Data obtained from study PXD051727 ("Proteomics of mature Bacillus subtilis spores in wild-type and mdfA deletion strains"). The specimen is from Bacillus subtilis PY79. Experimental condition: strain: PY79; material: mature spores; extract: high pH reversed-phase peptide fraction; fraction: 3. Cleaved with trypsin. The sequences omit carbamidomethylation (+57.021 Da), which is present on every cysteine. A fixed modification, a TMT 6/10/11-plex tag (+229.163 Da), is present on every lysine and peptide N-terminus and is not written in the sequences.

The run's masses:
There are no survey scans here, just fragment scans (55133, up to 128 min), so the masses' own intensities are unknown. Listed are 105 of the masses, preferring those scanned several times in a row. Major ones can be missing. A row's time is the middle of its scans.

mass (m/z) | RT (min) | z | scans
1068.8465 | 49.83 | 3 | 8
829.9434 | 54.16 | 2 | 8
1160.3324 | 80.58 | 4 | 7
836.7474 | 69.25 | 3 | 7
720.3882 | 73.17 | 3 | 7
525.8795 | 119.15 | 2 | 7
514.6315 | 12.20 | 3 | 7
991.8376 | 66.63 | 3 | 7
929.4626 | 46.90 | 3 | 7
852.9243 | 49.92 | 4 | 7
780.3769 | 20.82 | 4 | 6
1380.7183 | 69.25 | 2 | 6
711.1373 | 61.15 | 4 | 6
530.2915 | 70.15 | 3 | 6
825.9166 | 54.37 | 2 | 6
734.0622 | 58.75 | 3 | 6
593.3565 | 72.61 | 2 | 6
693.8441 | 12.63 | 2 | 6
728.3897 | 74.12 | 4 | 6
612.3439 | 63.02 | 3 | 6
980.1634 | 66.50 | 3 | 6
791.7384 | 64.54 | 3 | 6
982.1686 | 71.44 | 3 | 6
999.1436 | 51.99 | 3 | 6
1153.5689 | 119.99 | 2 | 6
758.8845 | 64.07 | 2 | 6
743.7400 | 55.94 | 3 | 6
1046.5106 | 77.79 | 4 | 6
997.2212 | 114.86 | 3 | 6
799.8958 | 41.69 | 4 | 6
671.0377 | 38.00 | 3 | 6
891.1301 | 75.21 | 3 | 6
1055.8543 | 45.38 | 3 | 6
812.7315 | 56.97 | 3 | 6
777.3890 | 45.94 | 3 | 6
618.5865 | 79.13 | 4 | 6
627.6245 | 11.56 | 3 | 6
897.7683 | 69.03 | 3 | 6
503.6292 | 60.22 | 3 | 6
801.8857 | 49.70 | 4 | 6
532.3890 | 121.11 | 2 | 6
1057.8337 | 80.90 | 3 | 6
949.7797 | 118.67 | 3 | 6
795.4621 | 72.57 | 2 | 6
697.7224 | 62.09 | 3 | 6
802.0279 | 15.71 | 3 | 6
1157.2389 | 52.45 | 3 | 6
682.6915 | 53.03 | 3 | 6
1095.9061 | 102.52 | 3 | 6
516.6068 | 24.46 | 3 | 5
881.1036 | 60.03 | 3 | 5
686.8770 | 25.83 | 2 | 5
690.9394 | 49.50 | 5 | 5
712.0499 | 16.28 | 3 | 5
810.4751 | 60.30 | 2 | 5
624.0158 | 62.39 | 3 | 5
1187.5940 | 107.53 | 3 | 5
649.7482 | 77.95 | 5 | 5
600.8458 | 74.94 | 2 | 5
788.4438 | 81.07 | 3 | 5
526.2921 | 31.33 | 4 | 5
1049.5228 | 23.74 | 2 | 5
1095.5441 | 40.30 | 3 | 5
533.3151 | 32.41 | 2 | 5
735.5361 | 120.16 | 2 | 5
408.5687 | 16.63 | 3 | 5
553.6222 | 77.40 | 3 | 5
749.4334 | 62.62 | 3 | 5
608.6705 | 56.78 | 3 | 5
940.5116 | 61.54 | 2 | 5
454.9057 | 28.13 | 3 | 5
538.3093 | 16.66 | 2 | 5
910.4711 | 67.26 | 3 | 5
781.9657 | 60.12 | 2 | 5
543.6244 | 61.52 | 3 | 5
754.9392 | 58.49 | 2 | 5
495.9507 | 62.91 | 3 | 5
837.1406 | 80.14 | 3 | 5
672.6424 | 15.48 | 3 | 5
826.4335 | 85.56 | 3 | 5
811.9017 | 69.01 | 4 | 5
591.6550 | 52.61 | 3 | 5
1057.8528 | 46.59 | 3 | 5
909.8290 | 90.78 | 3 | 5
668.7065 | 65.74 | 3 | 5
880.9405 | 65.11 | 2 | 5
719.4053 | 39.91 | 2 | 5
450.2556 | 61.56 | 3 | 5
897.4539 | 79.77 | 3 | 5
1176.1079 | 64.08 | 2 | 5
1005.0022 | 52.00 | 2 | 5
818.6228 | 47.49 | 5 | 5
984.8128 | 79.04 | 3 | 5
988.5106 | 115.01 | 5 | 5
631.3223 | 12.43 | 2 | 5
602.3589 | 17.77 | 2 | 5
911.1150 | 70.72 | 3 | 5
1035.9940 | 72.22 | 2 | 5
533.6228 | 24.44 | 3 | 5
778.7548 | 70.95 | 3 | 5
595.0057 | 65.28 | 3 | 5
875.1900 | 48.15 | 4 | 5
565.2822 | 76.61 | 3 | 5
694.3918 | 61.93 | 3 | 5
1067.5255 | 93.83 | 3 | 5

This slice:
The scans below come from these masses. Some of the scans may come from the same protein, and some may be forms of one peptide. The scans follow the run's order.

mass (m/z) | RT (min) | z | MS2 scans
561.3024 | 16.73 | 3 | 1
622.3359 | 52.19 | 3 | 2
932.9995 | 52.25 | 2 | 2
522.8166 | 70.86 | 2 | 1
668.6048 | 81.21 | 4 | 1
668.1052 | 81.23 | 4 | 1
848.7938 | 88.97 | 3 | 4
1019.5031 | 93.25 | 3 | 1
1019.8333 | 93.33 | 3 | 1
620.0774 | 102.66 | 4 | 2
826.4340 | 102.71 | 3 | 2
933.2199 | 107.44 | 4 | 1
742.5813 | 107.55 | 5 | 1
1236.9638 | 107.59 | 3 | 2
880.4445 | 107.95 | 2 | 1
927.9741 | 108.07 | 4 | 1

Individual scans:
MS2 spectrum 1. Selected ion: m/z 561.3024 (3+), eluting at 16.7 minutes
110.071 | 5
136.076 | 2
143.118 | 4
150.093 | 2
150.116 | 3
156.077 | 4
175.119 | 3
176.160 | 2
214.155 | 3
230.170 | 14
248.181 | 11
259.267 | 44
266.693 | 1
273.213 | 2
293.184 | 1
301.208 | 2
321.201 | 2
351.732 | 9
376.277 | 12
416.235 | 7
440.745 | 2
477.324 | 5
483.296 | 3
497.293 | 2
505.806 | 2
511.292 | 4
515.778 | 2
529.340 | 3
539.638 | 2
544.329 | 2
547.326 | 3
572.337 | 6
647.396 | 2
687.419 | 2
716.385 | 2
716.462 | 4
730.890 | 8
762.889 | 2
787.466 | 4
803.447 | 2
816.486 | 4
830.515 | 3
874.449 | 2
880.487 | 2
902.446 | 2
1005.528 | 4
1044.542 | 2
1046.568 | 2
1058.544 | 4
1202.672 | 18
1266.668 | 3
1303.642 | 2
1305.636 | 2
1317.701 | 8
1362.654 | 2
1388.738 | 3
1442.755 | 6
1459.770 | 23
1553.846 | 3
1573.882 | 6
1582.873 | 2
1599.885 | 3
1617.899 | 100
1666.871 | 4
Shortlist:
1. AN[+0.9840]GSVGGEM[+15.9949]TKR (confidence 50%)
Annotation: y(1) (175.119); y(2)(2+) (266.693); y(10) (1266.668); b(1) (301.208); b(2) (416.235); b(6) (716.385); b(8) (902.446); y(4)-CH4SO (716.462); y(7)-H2O (1005.528); y(10)-CH4SO (1202.672); y(11)-CH4SO (1317.701); a(1) (273.213); a(8) (874.449); tag ion (230.170)

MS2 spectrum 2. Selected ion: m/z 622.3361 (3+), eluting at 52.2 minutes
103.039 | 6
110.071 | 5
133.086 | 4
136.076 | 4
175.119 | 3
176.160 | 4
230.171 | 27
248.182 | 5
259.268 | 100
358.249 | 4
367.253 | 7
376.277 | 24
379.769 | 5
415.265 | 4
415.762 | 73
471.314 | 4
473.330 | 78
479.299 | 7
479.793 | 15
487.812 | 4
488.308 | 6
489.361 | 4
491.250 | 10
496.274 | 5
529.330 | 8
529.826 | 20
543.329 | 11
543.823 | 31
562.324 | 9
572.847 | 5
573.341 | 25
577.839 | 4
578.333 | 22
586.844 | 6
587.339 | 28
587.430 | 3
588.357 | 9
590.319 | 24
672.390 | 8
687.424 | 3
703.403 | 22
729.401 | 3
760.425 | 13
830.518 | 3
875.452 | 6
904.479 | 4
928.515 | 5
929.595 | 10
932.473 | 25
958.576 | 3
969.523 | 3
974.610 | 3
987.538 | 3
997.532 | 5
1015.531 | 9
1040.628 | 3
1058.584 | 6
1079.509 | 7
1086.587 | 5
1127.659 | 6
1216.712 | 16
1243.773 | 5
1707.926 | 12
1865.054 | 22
Shortlist:
1. TCVIGN[+0.9840]GM[+15.9949]VVDPK (confidence 99%)
Annotation: y(1) (376.277); y(2) (473.330); y(3) (588.357); y(4) (687.424); b(2) (491.250); b(3) (590.319); b(4) (703.403); b(5) (760.425); b(6) (875.452); b(7) (932.473); b(8) (1079.509); a(3) (562.324); a(7) (904.479); tag ion (230.171)

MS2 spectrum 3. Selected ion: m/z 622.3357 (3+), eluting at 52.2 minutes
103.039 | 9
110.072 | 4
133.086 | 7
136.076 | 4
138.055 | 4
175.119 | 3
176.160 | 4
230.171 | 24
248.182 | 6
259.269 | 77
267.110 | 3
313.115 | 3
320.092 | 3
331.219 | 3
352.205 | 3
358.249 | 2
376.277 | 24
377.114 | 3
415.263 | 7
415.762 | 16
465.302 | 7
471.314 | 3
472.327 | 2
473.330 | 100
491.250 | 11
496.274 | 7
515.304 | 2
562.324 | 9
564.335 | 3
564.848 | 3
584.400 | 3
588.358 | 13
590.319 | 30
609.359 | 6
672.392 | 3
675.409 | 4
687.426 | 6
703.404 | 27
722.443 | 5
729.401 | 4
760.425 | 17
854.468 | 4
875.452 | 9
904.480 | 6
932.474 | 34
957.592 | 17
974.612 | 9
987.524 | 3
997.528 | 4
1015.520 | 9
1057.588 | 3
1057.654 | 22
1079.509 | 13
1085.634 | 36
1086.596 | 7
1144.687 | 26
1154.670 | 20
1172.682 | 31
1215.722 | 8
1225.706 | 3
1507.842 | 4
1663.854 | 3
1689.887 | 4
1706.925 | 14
Same precursor as scan 2 and at about the same time. The peaks in common include that scan's b(5), b(6), b(7), b(8), y(1), y(2), y(3) and y(4).
Shortlist:
1. TCVIGN[+0.9840]GM[+15.9949]VVDPK (confidence 99%)
Annotation: y(1) (376.277); y(2) (473.330); y(3) (588.358); y(4) (687.426); b(1) (331.219); b(2) (491.250); b(3) (590.319); b(4) (703.404); b(5) (760.425); b(6) (875.452); b(7) (932.474); b(8) (1079.509); a(3) (562.324); a(4) (675.409); a(7) (904.480); int. N[+0.9840]GM[+15.9949] (320.092); int. GN[+0.9840]GM[+15.9949] (377.114); tag ion (230.171)

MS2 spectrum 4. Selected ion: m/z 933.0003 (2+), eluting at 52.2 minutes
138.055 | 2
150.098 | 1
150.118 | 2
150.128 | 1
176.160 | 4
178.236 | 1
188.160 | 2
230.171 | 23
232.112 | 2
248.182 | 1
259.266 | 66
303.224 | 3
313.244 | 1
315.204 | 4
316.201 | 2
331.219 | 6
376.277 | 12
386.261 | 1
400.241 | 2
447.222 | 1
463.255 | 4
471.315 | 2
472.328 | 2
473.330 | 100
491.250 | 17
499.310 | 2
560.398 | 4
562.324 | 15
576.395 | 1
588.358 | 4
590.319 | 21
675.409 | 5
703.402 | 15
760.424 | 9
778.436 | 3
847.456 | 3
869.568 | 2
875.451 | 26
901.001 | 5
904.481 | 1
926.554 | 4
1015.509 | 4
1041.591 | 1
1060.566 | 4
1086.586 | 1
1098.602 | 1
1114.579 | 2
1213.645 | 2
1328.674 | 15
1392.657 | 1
Same neutral mass as scan 2, in a different charge state and at about the same time. Recurring here: scan 2's b(2), b(3), b(4), b(5), b(6), y(1), y(2) and y(3).
Shortlist:
1. TCVIGN[+0.9840]GM[+15.9949]VVDPK (confidence 99%)
Annotation: y(1) (376.277); y(2) (473.330); y(3) (588.358); b(1) (331.219); b(2) (491.250); b(3) (590.319); b(4) (703.402); b(5) (760.424); b(6) (875.451); y(7)-CH4SO (926.554); y(9)-CH4SO (1098.602); b(8)-CH4SO (1015.509); b(9)-CH4SO (1114.579); b(10)-CH4SO (1213.645); b(11)-CH4SO (1328.674); a(1) (303.224); a(2) (463.255); a(3) (562.324); a(4) (675.409); a(6) (847.456); precursor-CH4SO(2+) (901.001); tag ion (230.171)

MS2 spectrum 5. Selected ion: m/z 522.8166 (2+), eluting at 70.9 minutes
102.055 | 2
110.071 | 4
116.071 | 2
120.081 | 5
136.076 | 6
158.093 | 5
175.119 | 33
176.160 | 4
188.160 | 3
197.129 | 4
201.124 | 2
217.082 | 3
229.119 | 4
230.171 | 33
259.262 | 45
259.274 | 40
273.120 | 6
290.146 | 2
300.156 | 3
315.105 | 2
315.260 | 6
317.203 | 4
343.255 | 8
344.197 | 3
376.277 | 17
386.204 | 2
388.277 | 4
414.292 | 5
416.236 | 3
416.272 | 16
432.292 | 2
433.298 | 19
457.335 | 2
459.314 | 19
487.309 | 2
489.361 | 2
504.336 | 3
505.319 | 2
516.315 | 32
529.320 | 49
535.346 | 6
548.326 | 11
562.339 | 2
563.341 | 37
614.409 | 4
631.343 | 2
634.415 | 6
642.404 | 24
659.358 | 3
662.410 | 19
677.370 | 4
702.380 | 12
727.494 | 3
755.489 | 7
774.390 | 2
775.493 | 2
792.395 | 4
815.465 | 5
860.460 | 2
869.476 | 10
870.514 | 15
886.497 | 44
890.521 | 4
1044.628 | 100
Shortlist:
1. IADLLDR (confidence 95%)
Annotation: y(1) (175.119); y(2) (290.146); y(4) (516.315); y(5) (631.343); y(6) (702.380); b(1) (343.255); b(2) (414.292); b(3) (529.320); b(4) (642.404); b(5) (755.489); b(6) (870.514); y(1)-NH3 (158.093); y(2)-NH3 (273.120); y(3)-NH3 (386.204); a(1) (315.260); a(4) (614.409); a(5) (727.494); precursor (1044.628); int. ADL (300.156); tag ion (230.171)

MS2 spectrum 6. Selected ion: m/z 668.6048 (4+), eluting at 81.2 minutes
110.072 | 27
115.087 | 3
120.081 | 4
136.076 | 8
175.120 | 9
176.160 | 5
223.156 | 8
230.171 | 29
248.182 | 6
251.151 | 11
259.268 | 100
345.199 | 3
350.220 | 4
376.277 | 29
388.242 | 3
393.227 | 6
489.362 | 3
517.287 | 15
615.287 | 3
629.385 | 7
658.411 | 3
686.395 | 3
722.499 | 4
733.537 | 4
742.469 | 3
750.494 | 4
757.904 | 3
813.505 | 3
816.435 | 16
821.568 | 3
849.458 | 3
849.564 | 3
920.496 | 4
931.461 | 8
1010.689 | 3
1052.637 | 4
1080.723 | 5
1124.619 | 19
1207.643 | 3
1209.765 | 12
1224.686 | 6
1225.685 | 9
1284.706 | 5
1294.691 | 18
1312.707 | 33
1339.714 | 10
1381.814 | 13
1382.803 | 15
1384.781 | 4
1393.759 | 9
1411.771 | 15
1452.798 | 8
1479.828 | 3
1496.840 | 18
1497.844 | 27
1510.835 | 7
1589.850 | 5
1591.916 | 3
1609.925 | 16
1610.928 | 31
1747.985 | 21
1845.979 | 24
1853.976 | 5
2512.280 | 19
Shortlist:
1. KYVCDTSVVLN[+0.9840]DALDEGRR as its M+2 isotope (confidence 85%)
2. KYVCDTSVVLNDALDEGRR as its M+3 isotope (confidence 5%)
Annotation for the leading candidate: y(1) (175.120); y(3) (388.242); y(4) (517.287); y(7) (816.435); y(8) (931.461); b(2) (750.494); b(3) (849.564); b(5) (1124.619); b(7) (1312.707); b(8) (1411.771); b(9) (1510.835); b(12) (1853.976); y(5)-NH3 (615.287); y(12)-H2O (1339.714); b(7)-H2O (1294.691); b(8)-H2O (1393.759); a(2) (722.499); a(3) (821.568); a(7) (1284.706); imm. Y (136.076); tag ion (230.171)

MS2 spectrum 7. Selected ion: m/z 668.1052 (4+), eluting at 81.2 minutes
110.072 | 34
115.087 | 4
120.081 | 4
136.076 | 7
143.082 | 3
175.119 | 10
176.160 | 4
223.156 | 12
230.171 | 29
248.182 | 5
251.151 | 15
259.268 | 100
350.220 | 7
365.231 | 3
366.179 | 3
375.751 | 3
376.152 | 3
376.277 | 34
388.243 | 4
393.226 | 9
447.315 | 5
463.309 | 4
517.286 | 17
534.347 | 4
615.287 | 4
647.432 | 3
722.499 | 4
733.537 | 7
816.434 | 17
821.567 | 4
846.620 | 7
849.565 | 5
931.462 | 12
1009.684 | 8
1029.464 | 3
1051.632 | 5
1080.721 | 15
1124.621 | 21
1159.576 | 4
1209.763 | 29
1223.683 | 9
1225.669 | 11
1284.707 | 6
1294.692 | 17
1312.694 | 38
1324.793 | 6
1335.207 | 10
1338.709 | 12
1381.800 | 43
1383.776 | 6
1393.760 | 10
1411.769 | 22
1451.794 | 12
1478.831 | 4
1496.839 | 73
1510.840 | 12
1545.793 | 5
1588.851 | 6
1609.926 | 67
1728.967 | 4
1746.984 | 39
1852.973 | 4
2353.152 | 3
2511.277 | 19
Shortlist:
1. KYVCDTSVVLN[+0.9840]DALDEGRR (confidence 98%)
Annotation: y(1) (175.119); y(3) (388.243); y(4) (517.286); y(7) (816.434); y(8) (931.462); y(10) (1159.576); y(14) (1545.793); b(2)(2+) (375.751); b(3) (849.565); b(5) (1124.621); b(6) (1225.669); b(7) (1312.694); b(8) (1411.769); b(9) (1510.840); y(5)-NH3 (615.287); y(9)-NH3 (1029.464); b(7)-H2O (1294.692); b(8)-H2O (1393.760); a(2) (722.499); a(3) (821.567); a(7) (1284.707); a(8) (1383.776); precursor(2+) (1335.207); imm. Y (136.076); tag ion (230.171)

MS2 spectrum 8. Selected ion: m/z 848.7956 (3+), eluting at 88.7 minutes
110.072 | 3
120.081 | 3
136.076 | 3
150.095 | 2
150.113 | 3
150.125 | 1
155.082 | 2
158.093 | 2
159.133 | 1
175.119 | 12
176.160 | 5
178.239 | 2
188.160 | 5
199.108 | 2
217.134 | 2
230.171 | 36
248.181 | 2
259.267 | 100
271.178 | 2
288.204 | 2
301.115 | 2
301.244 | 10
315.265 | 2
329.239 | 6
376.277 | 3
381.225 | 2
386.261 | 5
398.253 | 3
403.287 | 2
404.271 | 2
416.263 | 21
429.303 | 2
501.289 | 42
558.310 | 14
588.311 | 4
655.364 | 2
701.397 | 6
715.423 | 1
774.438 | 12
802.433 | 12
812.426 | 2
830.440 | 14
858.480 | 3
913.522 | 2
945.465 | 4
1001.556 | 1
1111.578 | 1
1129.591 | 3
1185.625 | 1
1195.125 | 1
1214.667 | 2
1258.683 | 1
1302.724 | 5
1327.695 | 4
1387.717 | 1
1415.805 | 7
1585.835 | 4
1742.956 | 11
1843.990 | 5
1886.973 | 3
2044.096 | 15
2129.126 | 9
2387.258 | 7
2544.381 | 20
Shortlist:
1. VGDGPFPTELKDEIGDQIR (confidence 99%)
Annotation: y(1) (175.119); y(2) (288.204); y(3) (416.263); y(5) (588.311); y(6) (701.397); y(7) (830.440); y(8) (945.465); y(9) (1302.724); y(10) (1415.805); y(13) (1742.956); y(16) (2044.096); b(1) (329.239); b(2) (386.261); b(3) (501.289); b(4) (558.310); b(5) (655.364); b(6) (802.433); b(13) (1843.990); b(16) (2129.126); y(1)-NH3 (158.093); y(2)-NH3 (271.178); y(3)-H2O (398.253); y(7)-H2O (812.426); a(1) (301.244); a(6) (774.438); precursor (2544.381); int. GP (155.082); int. PT (199.108); int. GDQ (301.115); int. ELKD (715.423); int. PTELKD (913.522); imm. F (120.081); tag ion (230.171)

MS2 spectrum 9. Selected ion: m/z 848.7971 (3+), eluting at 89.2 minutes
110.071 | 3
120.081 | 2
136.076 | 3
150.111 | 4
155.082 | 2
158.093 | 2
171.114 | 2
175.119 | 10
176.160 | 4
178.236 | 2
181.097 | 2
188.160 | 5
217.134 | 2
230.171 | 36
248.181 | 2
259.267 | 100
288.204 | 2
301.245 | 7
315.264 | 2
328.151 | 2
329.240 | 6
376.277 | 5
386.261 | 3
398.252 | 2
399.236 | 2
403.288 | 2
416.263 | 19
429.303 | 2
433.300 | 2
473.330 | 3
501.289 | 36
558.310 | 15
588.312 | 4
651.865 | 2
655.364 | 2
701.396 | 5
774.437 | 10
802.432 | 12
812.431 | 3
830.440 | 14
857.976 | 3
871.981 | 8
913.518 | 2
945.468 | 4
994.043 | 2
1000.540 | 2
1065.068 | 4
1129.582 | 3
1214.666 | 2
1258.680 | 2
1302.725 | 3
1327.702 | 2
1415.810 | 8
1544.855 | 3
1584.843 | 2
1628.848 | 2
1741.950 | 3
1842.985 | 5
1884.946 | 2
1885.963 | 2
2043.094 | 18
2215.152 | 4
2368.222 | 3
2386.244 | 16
The same precursor as scan 8. The peaks in common include that scan's y(2), y(3), y(5), y(6), y(7), y(8), y(9) and y(10).
Shortlist:
1. VGDGPFPTELKDEIGDQIR (confidence 99%)
Annotation: y(1) (175.119); y(2) (288.204); y(3) (416.263); y(5) (588.312); y(6) (701.396); y(7) (830.440); y(8) (945.468); y(9) (1302.725); y(9)(2+) (651.865); y(10) (1415.810); y(11) (1544.855); y(13)(2+) (871.981); y(15)(2+) (994.043); b(1) (329.240); b(2) (386.261); b(3) (501.289); b(4) (558.310); b(5) (655.364); b(6) (802.432); b(8) (1000.540); b(9) (1129.582); b(12)(2+) (857.976); b(16)(2+) (1065.068); y(1)-NH3 (158.093); y(3)-H2O (398.252); y(3)-NH3 (399.236); y(7)-H2O (812.431); a(1) (301.245); a(6) (774.437); int. GP (155.082); int. IG (171.114); int. PTE (328.151); int. PTELKD (913.518); imm. F (120.081); tag ion (230.171)

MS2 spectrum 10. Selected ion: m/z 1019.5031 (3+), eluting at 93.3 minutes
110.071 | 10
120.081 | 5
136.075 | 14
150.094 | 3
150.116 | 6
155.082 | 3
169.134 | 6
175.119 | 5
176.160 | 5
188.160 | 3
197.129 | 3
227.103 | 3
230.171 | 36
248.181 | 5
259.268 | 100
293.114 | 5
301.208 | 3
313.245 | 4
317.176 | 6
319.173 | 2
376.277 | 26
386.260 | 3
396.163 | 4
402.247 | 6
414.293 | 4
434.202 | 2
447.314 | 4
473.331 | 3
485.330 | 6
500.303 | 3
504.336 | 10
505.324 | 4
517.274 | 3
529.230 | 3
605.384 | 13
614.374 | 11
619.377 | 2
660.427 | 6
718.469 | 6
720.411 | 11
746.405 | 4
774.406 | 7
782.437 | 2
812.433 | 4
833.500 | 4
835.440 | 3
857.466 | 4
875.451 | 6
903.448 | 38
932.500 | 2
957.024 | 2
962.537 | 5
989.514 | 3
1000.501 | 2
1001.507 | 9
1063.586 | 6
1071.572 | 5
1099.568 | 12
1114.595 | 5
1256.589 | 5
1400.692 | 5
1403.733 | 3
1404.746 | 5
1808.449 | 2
Shortlist:
1. ALAECEPVYEEMPGWTEDITGAK as its M+2 isotope (confidence 99%)
Annotation: y(1) (376.277); y(2) (447.314); y(3) (504.336); y(4) (605.384); y(5) (718.469); y(6) (833.500); y(7) (962.537); y(8) (1063.586); y(11) (1403.733); b(1) (301.208); b(2) (414.293); b(3) (485.330); b(4) (614.374); b(5) (774.406); b(6) (903.448); b(7) (1000.501); b(8) (1099.568); a(5) (746.405); a(6) (875.451); a(8) (1071.572); imm. Y (136.075); tag ion (230.171); b(7) M+1 (1001.507); y(11) M+1 (1404.746)

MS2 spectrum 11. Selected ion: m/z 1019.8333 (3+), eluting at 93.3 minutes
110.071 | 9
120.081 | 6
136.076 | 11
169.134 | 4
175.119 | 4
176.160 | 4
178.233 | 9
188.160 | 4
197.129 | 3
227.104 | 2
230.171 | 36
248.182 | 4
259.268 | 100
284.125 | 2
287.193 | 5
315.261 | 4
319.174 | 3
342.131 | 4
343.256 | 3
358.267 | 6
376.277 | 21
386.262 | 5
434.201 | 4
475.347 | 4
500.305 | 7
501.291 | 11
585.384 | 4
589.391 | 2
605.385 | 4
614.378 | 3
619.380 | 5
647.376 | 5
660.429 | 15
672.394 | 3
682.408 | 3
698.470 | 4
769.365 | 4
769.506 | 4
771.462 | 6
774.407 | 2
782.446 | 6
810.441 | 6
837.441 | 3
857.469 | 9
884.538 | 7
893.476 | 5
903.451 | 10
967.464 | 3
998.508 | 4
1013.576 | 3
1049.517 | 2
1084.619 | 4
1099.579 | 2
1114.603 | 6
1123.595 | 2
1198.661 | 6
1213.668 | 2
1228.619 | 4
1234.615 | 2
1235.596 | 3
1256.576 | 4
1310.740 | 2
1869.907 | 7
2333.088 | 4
Shortlist:
1. ALAECEPVYEEMPGWTEDITGAK as its M+3 isotope (confidence 70%)
Annotation: y(1) (376.277); y(4) (605.385); b(4) (614.378); b(5) (774.407); b(6) (903.451); b(8) (1099.579); y(1)-H2O (358.267); imm. Y (136.076); tag ion (230.171)

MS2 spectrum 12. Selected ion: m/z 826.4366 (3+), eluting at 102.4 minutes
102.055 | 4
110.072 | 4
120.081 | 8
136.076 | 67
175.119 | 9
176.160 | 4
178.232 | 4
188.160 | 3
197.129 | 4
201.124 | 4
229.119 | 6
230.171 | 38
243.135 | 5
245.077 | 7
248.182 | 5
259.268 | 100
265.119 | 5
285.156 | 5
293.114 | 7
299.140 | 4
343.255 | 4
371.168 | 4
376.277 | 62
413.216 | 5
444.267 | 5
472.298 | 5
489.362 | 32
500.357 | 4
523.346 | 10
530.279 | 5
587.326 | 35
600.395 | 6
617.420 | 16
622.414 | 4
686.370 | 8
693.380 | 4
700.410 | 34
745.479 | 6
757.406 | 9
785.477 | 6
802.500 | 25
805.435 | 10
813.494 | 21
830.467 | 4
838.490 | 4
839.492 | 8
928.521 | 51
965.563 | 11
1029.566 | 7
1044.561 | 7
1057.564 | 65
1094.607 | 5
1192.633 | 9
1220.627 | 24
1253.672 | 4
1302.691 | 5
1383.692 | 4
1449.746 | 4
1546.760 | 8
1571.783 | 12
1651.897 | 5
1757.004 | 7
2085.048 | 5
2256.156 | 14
Shortlist:
1. LEDILDEYYEYGQQIK (confidence 99%)
Annotation: y(1) (376.277); y(2) (489.362); y(3) (617.420); y(4) (745.479); y(5) (802.500); y(6) (965.563); y(7) (1094.607); b(1) (343.255); b(2) (472.298); b(3) (587.326); b(4) (700.410); b(5) (813.494); b(6) (928.521); b(7) (1057.564); b(8) (1220.627); b(9) (1383.692); y(3)-NH3 (600.395); y(5)-NH3 (785.477); a(7) (1029.566); a(8) (1192.633); int. DI-CO (201.124); int. DI (229.119); int. ED (245.077); int. EY-CO (265.119); int. EY (293.114); imm. E (102.055); imm. Y (136.076); tag ion (230.171)

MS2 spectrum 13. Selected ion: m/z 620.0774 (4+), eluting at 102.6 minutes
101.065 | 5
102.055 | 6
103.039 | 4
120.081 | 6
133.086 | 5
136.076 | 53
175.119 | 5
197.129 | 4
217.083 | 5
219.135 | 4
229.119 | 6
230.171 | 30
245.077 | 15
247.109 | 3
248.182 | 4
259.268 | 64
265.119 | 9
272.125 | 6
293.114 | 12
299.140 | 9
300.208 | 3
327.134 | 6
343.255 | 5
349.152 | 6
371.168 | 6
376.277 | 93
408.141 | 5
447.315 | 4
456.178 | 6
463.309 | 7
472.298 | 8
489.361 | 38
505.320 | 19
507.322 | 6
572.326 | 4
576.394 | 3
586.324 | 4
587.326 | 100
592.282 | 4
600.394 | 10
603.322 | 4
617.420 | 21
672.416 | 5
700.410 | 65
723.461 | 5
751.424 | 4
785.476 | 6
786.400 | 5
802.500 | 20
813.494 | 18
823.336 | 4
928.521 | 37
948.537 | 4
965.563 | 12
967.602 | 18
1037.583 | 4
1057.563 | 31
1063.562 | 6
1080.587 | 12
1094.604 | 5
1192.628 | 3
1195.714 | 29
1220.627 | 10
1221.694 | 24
Same neutral mass as scan 12, at another charge and at about the same time. Shared peaks include scan 12's b(7), b(8), y(1), y(2), y(3), y(5), y(6) and y(7).
Shortlist:
1. LEDILDEYYEYGQQIK (confidence 99%)
Annotation: y(1) (376.277); y(2) (489.361); y(3) (617.420); y(5) (802.500); y(6) (965.563); y(7) (1094.604); b(1) (343.255); b(2) (472.298); b(3) (587.326); b(4) (700.410); b(5) (813.494); b(6) (928.521); b(7) (1057.563); b(8) (1220.627); y(3)-NH3 (600.394); y(5)-NH3 (785.476); y(6)-NH3 (948.537); a(4) (672.416); a(8) (1192.628); int. ED-CO (217.083); int. DI (229.119); int. ED (245.077); int. EY-CO (265.119); int. EY (293.114); int. YY-CO (299.140); int. YY (327.134); int. YGQ (349.152); int. DEY (408.141); int. EYY (456.178); imm. E (102.055); imm. Y (136.076); tag ion (230.171)

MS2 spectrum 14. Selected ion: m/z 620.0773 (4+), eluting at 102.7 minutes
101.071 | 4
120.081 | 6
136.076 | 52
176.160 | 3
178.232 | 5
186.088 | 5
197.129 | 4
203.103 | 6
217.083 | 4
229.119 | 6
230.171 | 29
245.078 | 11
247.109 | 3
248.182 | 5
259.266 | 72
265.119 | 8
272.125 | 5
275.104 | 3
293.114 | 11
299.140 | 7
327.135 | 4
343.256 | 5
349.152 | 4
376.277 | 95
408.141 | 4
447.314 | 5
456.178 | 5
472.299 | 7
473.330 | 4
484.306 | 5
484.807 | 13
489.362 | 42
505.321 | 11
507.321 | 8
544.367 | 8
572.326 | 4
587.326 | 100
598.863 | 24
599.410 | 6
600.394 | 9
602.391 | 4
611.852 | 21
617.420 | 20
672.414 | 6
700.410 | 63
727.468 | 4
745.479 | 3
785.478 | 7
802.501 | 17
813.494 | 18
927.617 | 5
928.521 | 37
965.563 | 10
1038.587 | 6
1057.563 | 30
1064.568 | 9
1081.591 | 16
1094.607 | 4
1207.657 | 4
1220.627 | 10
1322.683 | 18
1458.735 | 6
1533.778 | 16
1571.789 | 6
The same precursor as scan 13 and at about the same time. Recurring here: scan 13's b(7), b(8), y(1), y(2), y(3), y(5), y(6) and y(7).
Shortlist:
1. LEDILDEYYEYGQQIK (confidence 99%)
Annotation: y(1) (376.277); y(2) (489.362); y(3) (617.420); y(4) (745.479); y(5) (802.501); y(6) (965.563); y(7) (1094.607); b(1) (343.256); b(2) (472.299); b(3) (587.326); b(4) (700.410); b(5) (813.494); b(6) (928.521); b(7) (1057.563); b(8) (1220.627); y(3)-H2O (599.410); y(3)-NH3 (600.394); y(4)-H2O (727.468); y(5)-NH3 (785.478); a(4) (672.414); int. GQ (186.088); int. ED-CO (217.083); int. DI (229.119); int. ED (245.078); int. EY-CO (265.119); int. EY-H2O (275.104); int. EY (293.114); int. YY-CO (299.140); int. YY (327.135); int. YGQ (349.152); int. DEY (408.141); int. EYY (456.178); imm. Q (101.071); imm. Y (136.076); tag ion (230.171)

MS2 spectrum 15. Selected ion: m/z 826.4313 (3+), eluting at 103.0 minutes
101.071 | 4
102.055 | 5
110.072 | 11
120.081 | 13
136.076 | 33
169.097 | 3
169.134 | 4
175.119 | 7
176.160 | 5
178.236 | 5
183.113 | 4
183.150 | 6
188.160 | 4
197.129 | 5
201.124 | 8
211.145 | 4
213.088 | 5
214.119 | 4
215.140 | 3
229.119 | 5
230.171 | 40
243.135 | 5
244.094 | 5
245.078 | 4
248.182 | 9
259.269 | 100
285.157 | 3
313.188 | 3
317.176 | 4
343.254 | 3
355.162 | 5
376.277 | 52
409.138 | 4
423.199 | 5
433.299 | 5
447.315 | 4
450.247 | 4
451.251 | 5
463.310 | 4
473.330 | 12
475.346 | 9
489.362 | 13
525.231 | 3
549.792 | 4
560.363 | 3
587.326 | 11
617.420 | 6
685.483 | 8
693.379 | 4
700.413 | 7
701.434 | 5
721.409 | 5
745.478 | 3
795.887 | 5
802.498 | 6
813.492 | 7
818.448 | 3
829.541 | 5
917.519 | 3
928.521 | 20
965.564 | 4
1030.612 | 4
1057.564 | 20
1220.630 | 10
The same neutral mass as scan 14, at another charge and at about the same time. Recurring here: that scan's b(7), b(8), y(1), y(2), y(3), y(4), y(5) and y(6).
Shortlist:
1. LEDILDEYYEYGQQIK (confidence 99%)
Annotation: y(1) (376.277); y(2) (489.362); y(3) (617.420); y(4) (745.478); y(5) (802.498); y(6) (965.564); b(1) (343.254); b(3) (587.326); b(4) (700.413); b(5) (813.492); b(6) (928.521); b(7) (1057.564); b(8) (1220.630); imm. Q (101.071); imm. E (102.055); imm. Y (136.076); tag ion (230.171)

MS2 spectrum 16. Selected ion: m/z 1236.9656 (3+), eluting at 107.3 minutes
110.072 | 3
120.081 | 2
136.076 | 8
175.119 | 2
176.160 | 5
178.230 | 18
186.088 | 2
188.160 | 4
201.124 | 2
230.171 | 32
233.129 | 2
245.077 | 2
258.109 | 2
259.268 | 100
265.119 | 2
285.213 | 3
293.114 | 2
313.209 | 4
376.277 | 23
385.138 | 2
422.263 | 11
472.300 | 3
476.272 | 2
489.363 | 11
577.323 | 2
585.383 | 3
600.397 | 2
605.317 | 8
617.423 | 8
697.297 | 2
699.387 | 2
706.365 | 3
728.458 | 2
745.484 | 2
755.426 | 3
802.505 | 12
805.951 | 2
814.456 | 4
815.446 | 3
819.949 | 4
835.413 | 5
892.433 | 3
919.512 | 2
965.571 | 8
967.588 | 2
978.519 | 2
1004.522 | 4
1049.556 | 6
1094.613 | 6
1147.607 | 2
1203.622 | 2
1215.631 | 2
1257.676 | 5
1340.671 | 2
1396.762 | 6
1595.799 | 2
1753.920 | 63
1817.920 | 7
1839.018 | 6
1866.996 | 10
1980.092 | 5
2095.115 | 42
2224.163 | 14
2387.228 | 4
Shortlist:
1. M[+15.9949]YETEGFKLEDILDEYYEYGQQIK as its M+1 isotope (confidence 90%)
Annotation: y(1) (376.277); y(2) (489.363); y(3) (617.423); y(4) (745.484); y(5) (802.505); y(6) (965.571); y(7) (1094.613); y(8) (1257.676); b(11) (1817.920); y(3)-NH3 (600.397); y(4)-NH3 (728.458); b(2)-CH4SO (476.272); b(3)-CH4SO (605.317); b(4)-CH4SO (706.365); b(5)-CH4SO (835.413); b(6)-CH4SO (892.433); b(8)-CH4SO (1396.762); b(11)-CH4SO (1753.920); b(12)-CH4SO (1866.996); b(13)-CH4SO (1980.092); b(14)-CH4SO (2095.115); b(15)-CH4SO (2224.163); b(16)-CH4SO (2387.228); imm. F (120.081); imm. Y (136.076); tag ion (230.171)

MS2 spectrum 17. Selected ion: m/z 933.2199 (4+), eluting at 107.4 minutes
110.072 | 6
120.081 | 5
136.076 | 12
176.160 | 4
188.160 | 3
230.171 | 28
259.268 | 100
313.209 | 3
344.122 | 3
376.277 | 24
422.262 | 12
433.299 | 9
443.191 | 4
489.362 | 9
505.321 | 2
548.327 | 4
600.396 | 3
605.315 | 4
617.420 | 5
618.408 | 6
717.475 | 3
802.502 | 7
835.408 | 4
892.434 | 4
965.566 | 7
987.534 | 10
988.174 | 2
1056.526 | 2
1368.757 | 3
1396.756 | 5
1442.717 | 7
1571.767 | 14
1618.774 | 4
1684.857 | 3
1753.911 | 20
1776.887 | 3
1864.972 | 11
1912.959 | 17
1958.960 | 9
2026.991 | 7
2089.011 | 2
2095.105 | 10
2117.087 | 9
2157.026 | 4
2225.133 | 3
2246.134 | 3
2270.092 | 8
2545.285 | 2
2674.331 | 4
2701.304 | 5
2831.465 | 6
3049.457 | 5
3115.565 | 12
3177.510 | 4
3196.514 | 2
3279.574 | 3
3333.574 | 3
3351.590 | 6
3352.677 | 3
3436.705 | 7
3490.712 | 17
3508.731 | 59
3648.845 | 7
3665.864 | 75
Shortlist:
1. M[+15.9949]YETEGFKLEDILDEYYEYGQQIK plus a sodium ion in place of a proton (+21.982 Da), site not determined (confidence 40%)
Annotation: y(1) (376.277); y(2) (489.362); y(3) (617.420); y(5) (802.502); y(6) (965.566); y(9) (1442.717); y(10) (1571.767); y(13) (1912.959); y(15) (2157.026); y(19) (2831.465); y(3)-NH3 (600.396); b(3)-CH4SO (605.315); b(5)-CH4SO (835.408); b(6)-CH4SO (892.434); b(8)-CH4SO (1396.756); b(11)-CH4SO (1753.911); b(14)-CH4SO (2095.105); b(18)-CH4SO (2701.304); b(21)-CH4SO (3049.457); b(22)-CH4SO (3177.510); imm. F (120.081); imm. Y (136.076); tag ion (230.171)

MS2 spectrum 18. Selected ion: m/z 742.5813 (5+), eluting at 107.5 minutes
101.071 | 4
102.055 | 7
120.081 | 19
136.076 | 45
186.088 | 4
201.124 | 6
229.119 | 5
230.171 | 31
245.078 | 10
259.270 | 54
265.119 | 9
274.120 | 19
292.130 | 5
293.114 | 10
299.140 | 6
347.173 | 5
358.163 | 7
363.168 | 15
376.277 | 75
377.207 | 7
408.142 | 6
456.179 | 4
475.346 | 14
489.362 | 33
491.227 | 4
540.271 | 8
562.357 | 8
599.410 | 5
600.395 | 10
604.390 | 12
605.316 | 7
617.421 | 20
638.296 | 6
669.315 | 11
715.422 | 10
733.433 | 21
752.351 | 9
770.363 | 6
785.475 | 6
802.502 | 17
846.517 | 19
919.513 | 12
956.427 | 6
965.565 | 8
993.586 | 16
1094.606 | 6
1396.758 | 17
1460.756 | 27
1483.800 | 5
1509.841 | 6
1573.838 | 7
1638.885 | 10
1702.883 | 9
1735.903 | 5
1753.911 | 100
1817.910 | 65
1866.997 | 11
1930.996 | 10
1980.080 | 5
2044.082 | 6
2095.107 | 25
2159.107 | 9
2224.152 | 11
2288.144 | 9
Shortlist:
1. M[+15.9949]YETEGFKLEDILDEYYEYGQQIK as its M+1 isotope (confidence 99%)
Annotation: y(1) (376.277); y(2) (489.362); y(3) (617.421); y(5) (802.502); y(6) (965.565); y(7) (1094.606); b(1) (377.207); b(2) (540.271); b(3) (669.315); b(4) (770.363); b(6) (956.427); b(8) (1460.756); b(9) (1573.838); b(10) (1702.883); b(11) (1817.910); b(12) (1930.996); b(13) (2044.082); b(14) (2159.107); b(15) (2288.144); y(3)-H2O (599.410); y(3)-NH3 (600.395); y(5)-NH3 (785.475); b(3)-CH4SO (605.316); b(4)-H2O (752.351); b(8)-CH4SO (1396.758); b(9)-CH4SO (1509.841); b(10)-CH4SO (1638.885); b(11)-CH4SO (1753.911); b(12)-CH4SO (1866.997); b(13)-CH4SO (1980.080); b(14)-CH4SO (2095.107); b(15)-CH4SO (2224.152); int. GQ (186.088); int. DI-CO (201.124); int. DI (229.119); int. ED (245.078); int. YE-CO (265.119); int. YE (293.114); int. LED (358.163); int. DEY (408.142); int. EYY (456.179); int. GFK (562.357); int. KLED (715.422); imm. Q (101.071); imm. E (102.055); imm. F (120.081); imm. Y (136.076); tag ion (230.171)

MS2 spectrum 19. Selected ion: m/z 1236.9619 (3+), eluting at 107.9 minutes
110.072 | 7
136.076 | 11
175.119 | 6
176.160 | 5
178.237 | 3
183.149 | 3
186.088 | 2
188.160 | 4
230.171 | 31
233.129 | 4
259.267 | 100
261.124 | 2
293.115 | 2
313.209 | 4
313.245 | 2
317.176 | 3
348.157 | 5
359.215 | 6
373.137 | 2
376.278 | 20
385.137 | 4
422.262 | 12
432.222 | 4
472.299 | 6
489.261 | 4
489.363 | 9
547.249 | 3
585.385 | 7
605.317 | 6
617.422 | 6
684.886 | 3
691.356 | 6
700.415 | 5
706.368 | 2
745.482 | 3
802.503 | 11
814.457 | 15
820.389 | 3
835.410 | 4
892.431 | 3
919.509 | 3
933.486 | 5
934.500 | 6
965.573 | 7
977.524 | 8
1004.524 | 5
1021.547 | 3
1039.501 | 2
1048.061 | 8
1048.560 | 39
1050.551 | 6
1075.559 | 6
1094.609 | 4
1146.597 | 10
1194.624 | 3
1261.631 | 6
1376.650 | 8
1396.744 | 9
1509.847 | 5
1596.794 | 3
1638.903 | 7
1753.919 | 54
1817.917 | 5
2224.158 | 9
Shortlist:
1. M[+15.9949]YETEGFKLEDILDEYYEYGQQIK as its M+1 isotope (confidence 90%)
Annotation: y(1) (376.278); y(2) (489.363); y(3) (617.422); y(4) (745.482); y(5) (802.503); y(6) (965.573); y(7) (1094.609); b(11) (1817.917); y(19)-NH3(2+) (1396.744); b(3)-CH4SO (605.317); b(4)-CH4SO (706.368); b(5)-CH4SO (835.410); b(6)-CH4SO (892.431); b(7)-CH4SO (1039.501); b(9)-CH4SO (1509.847); b(11)-CH4SO (1753.919); b(15)-CH4SO (2224.158); imm. Y (136.076); tag ion (230.171)

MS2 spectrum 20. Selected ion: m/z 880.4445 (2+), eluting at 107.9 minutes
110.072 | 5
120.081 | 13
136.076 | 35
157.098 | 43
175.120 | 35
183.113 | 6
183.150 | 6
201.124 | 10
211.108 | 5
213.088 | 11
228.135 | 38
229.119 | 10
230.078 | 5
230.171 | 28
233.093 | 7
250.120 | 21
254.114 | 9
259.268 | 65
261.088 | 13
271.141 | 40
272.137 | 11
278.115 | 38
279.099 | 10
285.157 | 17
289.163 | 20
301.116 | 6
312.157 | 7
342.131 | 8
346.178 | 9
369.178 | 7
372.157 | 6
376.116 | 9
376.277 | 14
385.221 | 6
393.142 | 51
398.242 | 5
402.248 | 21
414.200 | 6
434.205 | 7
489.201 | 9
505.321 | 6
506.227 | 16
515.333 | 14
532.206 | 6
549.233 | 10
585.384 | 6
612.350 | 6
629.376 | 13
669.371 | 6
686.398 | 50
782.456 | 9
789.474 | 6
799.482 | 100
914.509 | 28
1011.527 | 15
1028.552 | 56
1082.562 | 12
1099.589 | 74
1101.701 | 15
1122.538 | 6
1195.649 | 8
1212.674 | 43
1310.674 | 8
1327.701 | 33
Shortlist: none found

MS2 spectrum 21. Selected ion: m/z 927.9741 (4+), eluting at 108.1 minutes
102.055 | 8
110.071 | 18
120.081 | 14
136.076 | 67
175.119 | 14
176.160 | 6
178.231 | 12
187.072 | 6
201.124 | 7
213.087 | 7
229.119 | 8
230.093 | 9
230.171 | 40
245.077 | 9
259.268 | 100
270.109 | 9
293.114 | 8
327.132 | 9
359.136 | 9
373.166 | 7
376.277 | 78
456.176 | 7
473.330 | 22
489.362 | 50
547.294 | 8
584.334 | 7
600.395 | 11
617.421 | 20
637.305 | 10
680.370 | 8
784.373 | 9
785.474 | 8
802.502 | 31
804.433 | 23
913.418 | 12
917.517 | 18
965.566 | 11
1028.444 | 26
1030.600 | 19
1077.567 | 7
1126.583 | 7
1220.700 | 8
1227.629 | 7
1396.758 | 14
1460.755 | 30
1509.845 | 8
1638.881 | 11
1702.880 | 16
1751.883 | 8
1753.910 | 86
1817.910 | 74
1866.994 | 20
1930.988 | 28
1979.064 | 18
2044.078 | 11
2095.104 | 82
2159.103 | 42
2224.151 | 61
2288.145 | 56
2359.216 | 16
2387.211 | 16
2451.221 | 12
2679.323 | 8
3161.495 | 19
Shortlist:
1. M[+15.9949]YETEGFKLEDILDEYYEYGQQIK as its M+1 isotope (confidence 99%)
Annotation: y(1) (376.277); y(2) (489.362); y(3) (617.421); y(5) (802.502); y(6) (965.566); b(8) (1460.755); b(10) (1702.880); b(11) (1817.910); b(12) (1930.988); b(13) (2044.078); b(14) (2159.103); b(15) (2288.145); b(16) (2451.221); y(3)-NH3 (600.395); y(5)-NH3 (785.474); b(8)-CH4SO (1396.758); b(9)-CH4SO (1509.845); b(10)-CH4SO (1638.881); b(11)-CH4SO (1753.910); b(12)-CH4SO (1866.994); b(14)-CH4SO (2095.104); b(15)-CH4SO (2224.151); b(16)-CH4SO (2387.211); b(18)-CH4SO (2679.323); int. EG (187.072); int. DI-CO (201.124); int. DI (229.119); int. ED (245.077); int. YE (293.114); int. EYY (456.176); imm. E (102.055); imm. F (120.081); imm. Y (136.076); tag ion (230.171)

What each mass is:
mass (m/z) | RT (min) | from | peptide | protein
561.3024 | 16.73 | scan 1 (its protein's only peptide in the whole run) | AN[+0.9840]GSVGGEM[+15.9949]TKR (uncertain) | sspD, if the peptide is right (rests on one peptide)
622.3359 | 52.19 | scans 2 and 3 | TCVIGN[+0.9840]GM[+15.9949]VVDPK | purA
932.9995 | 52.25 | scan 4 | TCVIGN[+0.9840]GM[+15.9949]VVDPK | purA
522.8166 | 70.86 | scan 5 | IADLLDR | purA (or a close relative)
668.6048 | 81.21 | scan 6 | KYVCDTSVVLN[+0.9840]DALDEGRR as its M+2 isotope | purA
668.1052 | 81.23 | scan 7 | KYVCDTSVVLN[+0.9840]DALDEGRR | purA
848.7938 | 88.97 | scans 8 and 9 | VGDGPFPTELKDEIGDQIR | purA
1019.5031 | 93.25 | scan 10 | ALAECEPVYEEMPGWTEDITGAK as its M+2 isotope | purA
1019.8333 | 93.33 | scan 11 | ALAECEPVYEEMPGWTEDITGAK as its M+3 isotope (uncertain) | purA, if the peptide is right
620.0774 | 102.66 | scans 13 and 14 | LEDILDEYYEYGQQIK | purA
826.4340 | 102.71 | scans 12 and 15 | LEDILDEYYEYGQQIK | purA
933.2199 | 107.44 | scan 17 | M[+15.9949]YETEGFKLEDILDEYYEYGQQIK with a sodium ion in place of a proton (+21.982 Da); the site is not settled (only a guess) | purA, if the peptide is right
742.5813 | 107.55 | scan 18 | M[+15.9949]YETEGFKLEDILDEYYEYGQQIK as its M+1 isotope | purA
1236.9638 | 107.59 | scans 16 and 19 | M[+15.9949]YETEGFKLEDILDEYYEYGQQIK as its M+1 isotope | purA
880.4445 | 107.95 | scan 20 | no label | -
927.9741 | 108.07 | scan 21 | M[+15.9949]YETEGFKLEDILDEYYEYGQQIK as its M+1 isotope | purA

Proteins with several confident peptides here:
- Scans 2, 3, 4, 5, 6, 7, 8, 9, 10, 12, 13, 14, 15, 16, 18, 19 and 21: 7 peptides of Adenylosuccinate synthetase (purA, P29726). These scans cover residues 65-77, 147-153, 174-216, 272-290 and 362-384 of its 430 residues. 1 of the peptides could also come from a close relative. Scans 11 and 17 may belong here too.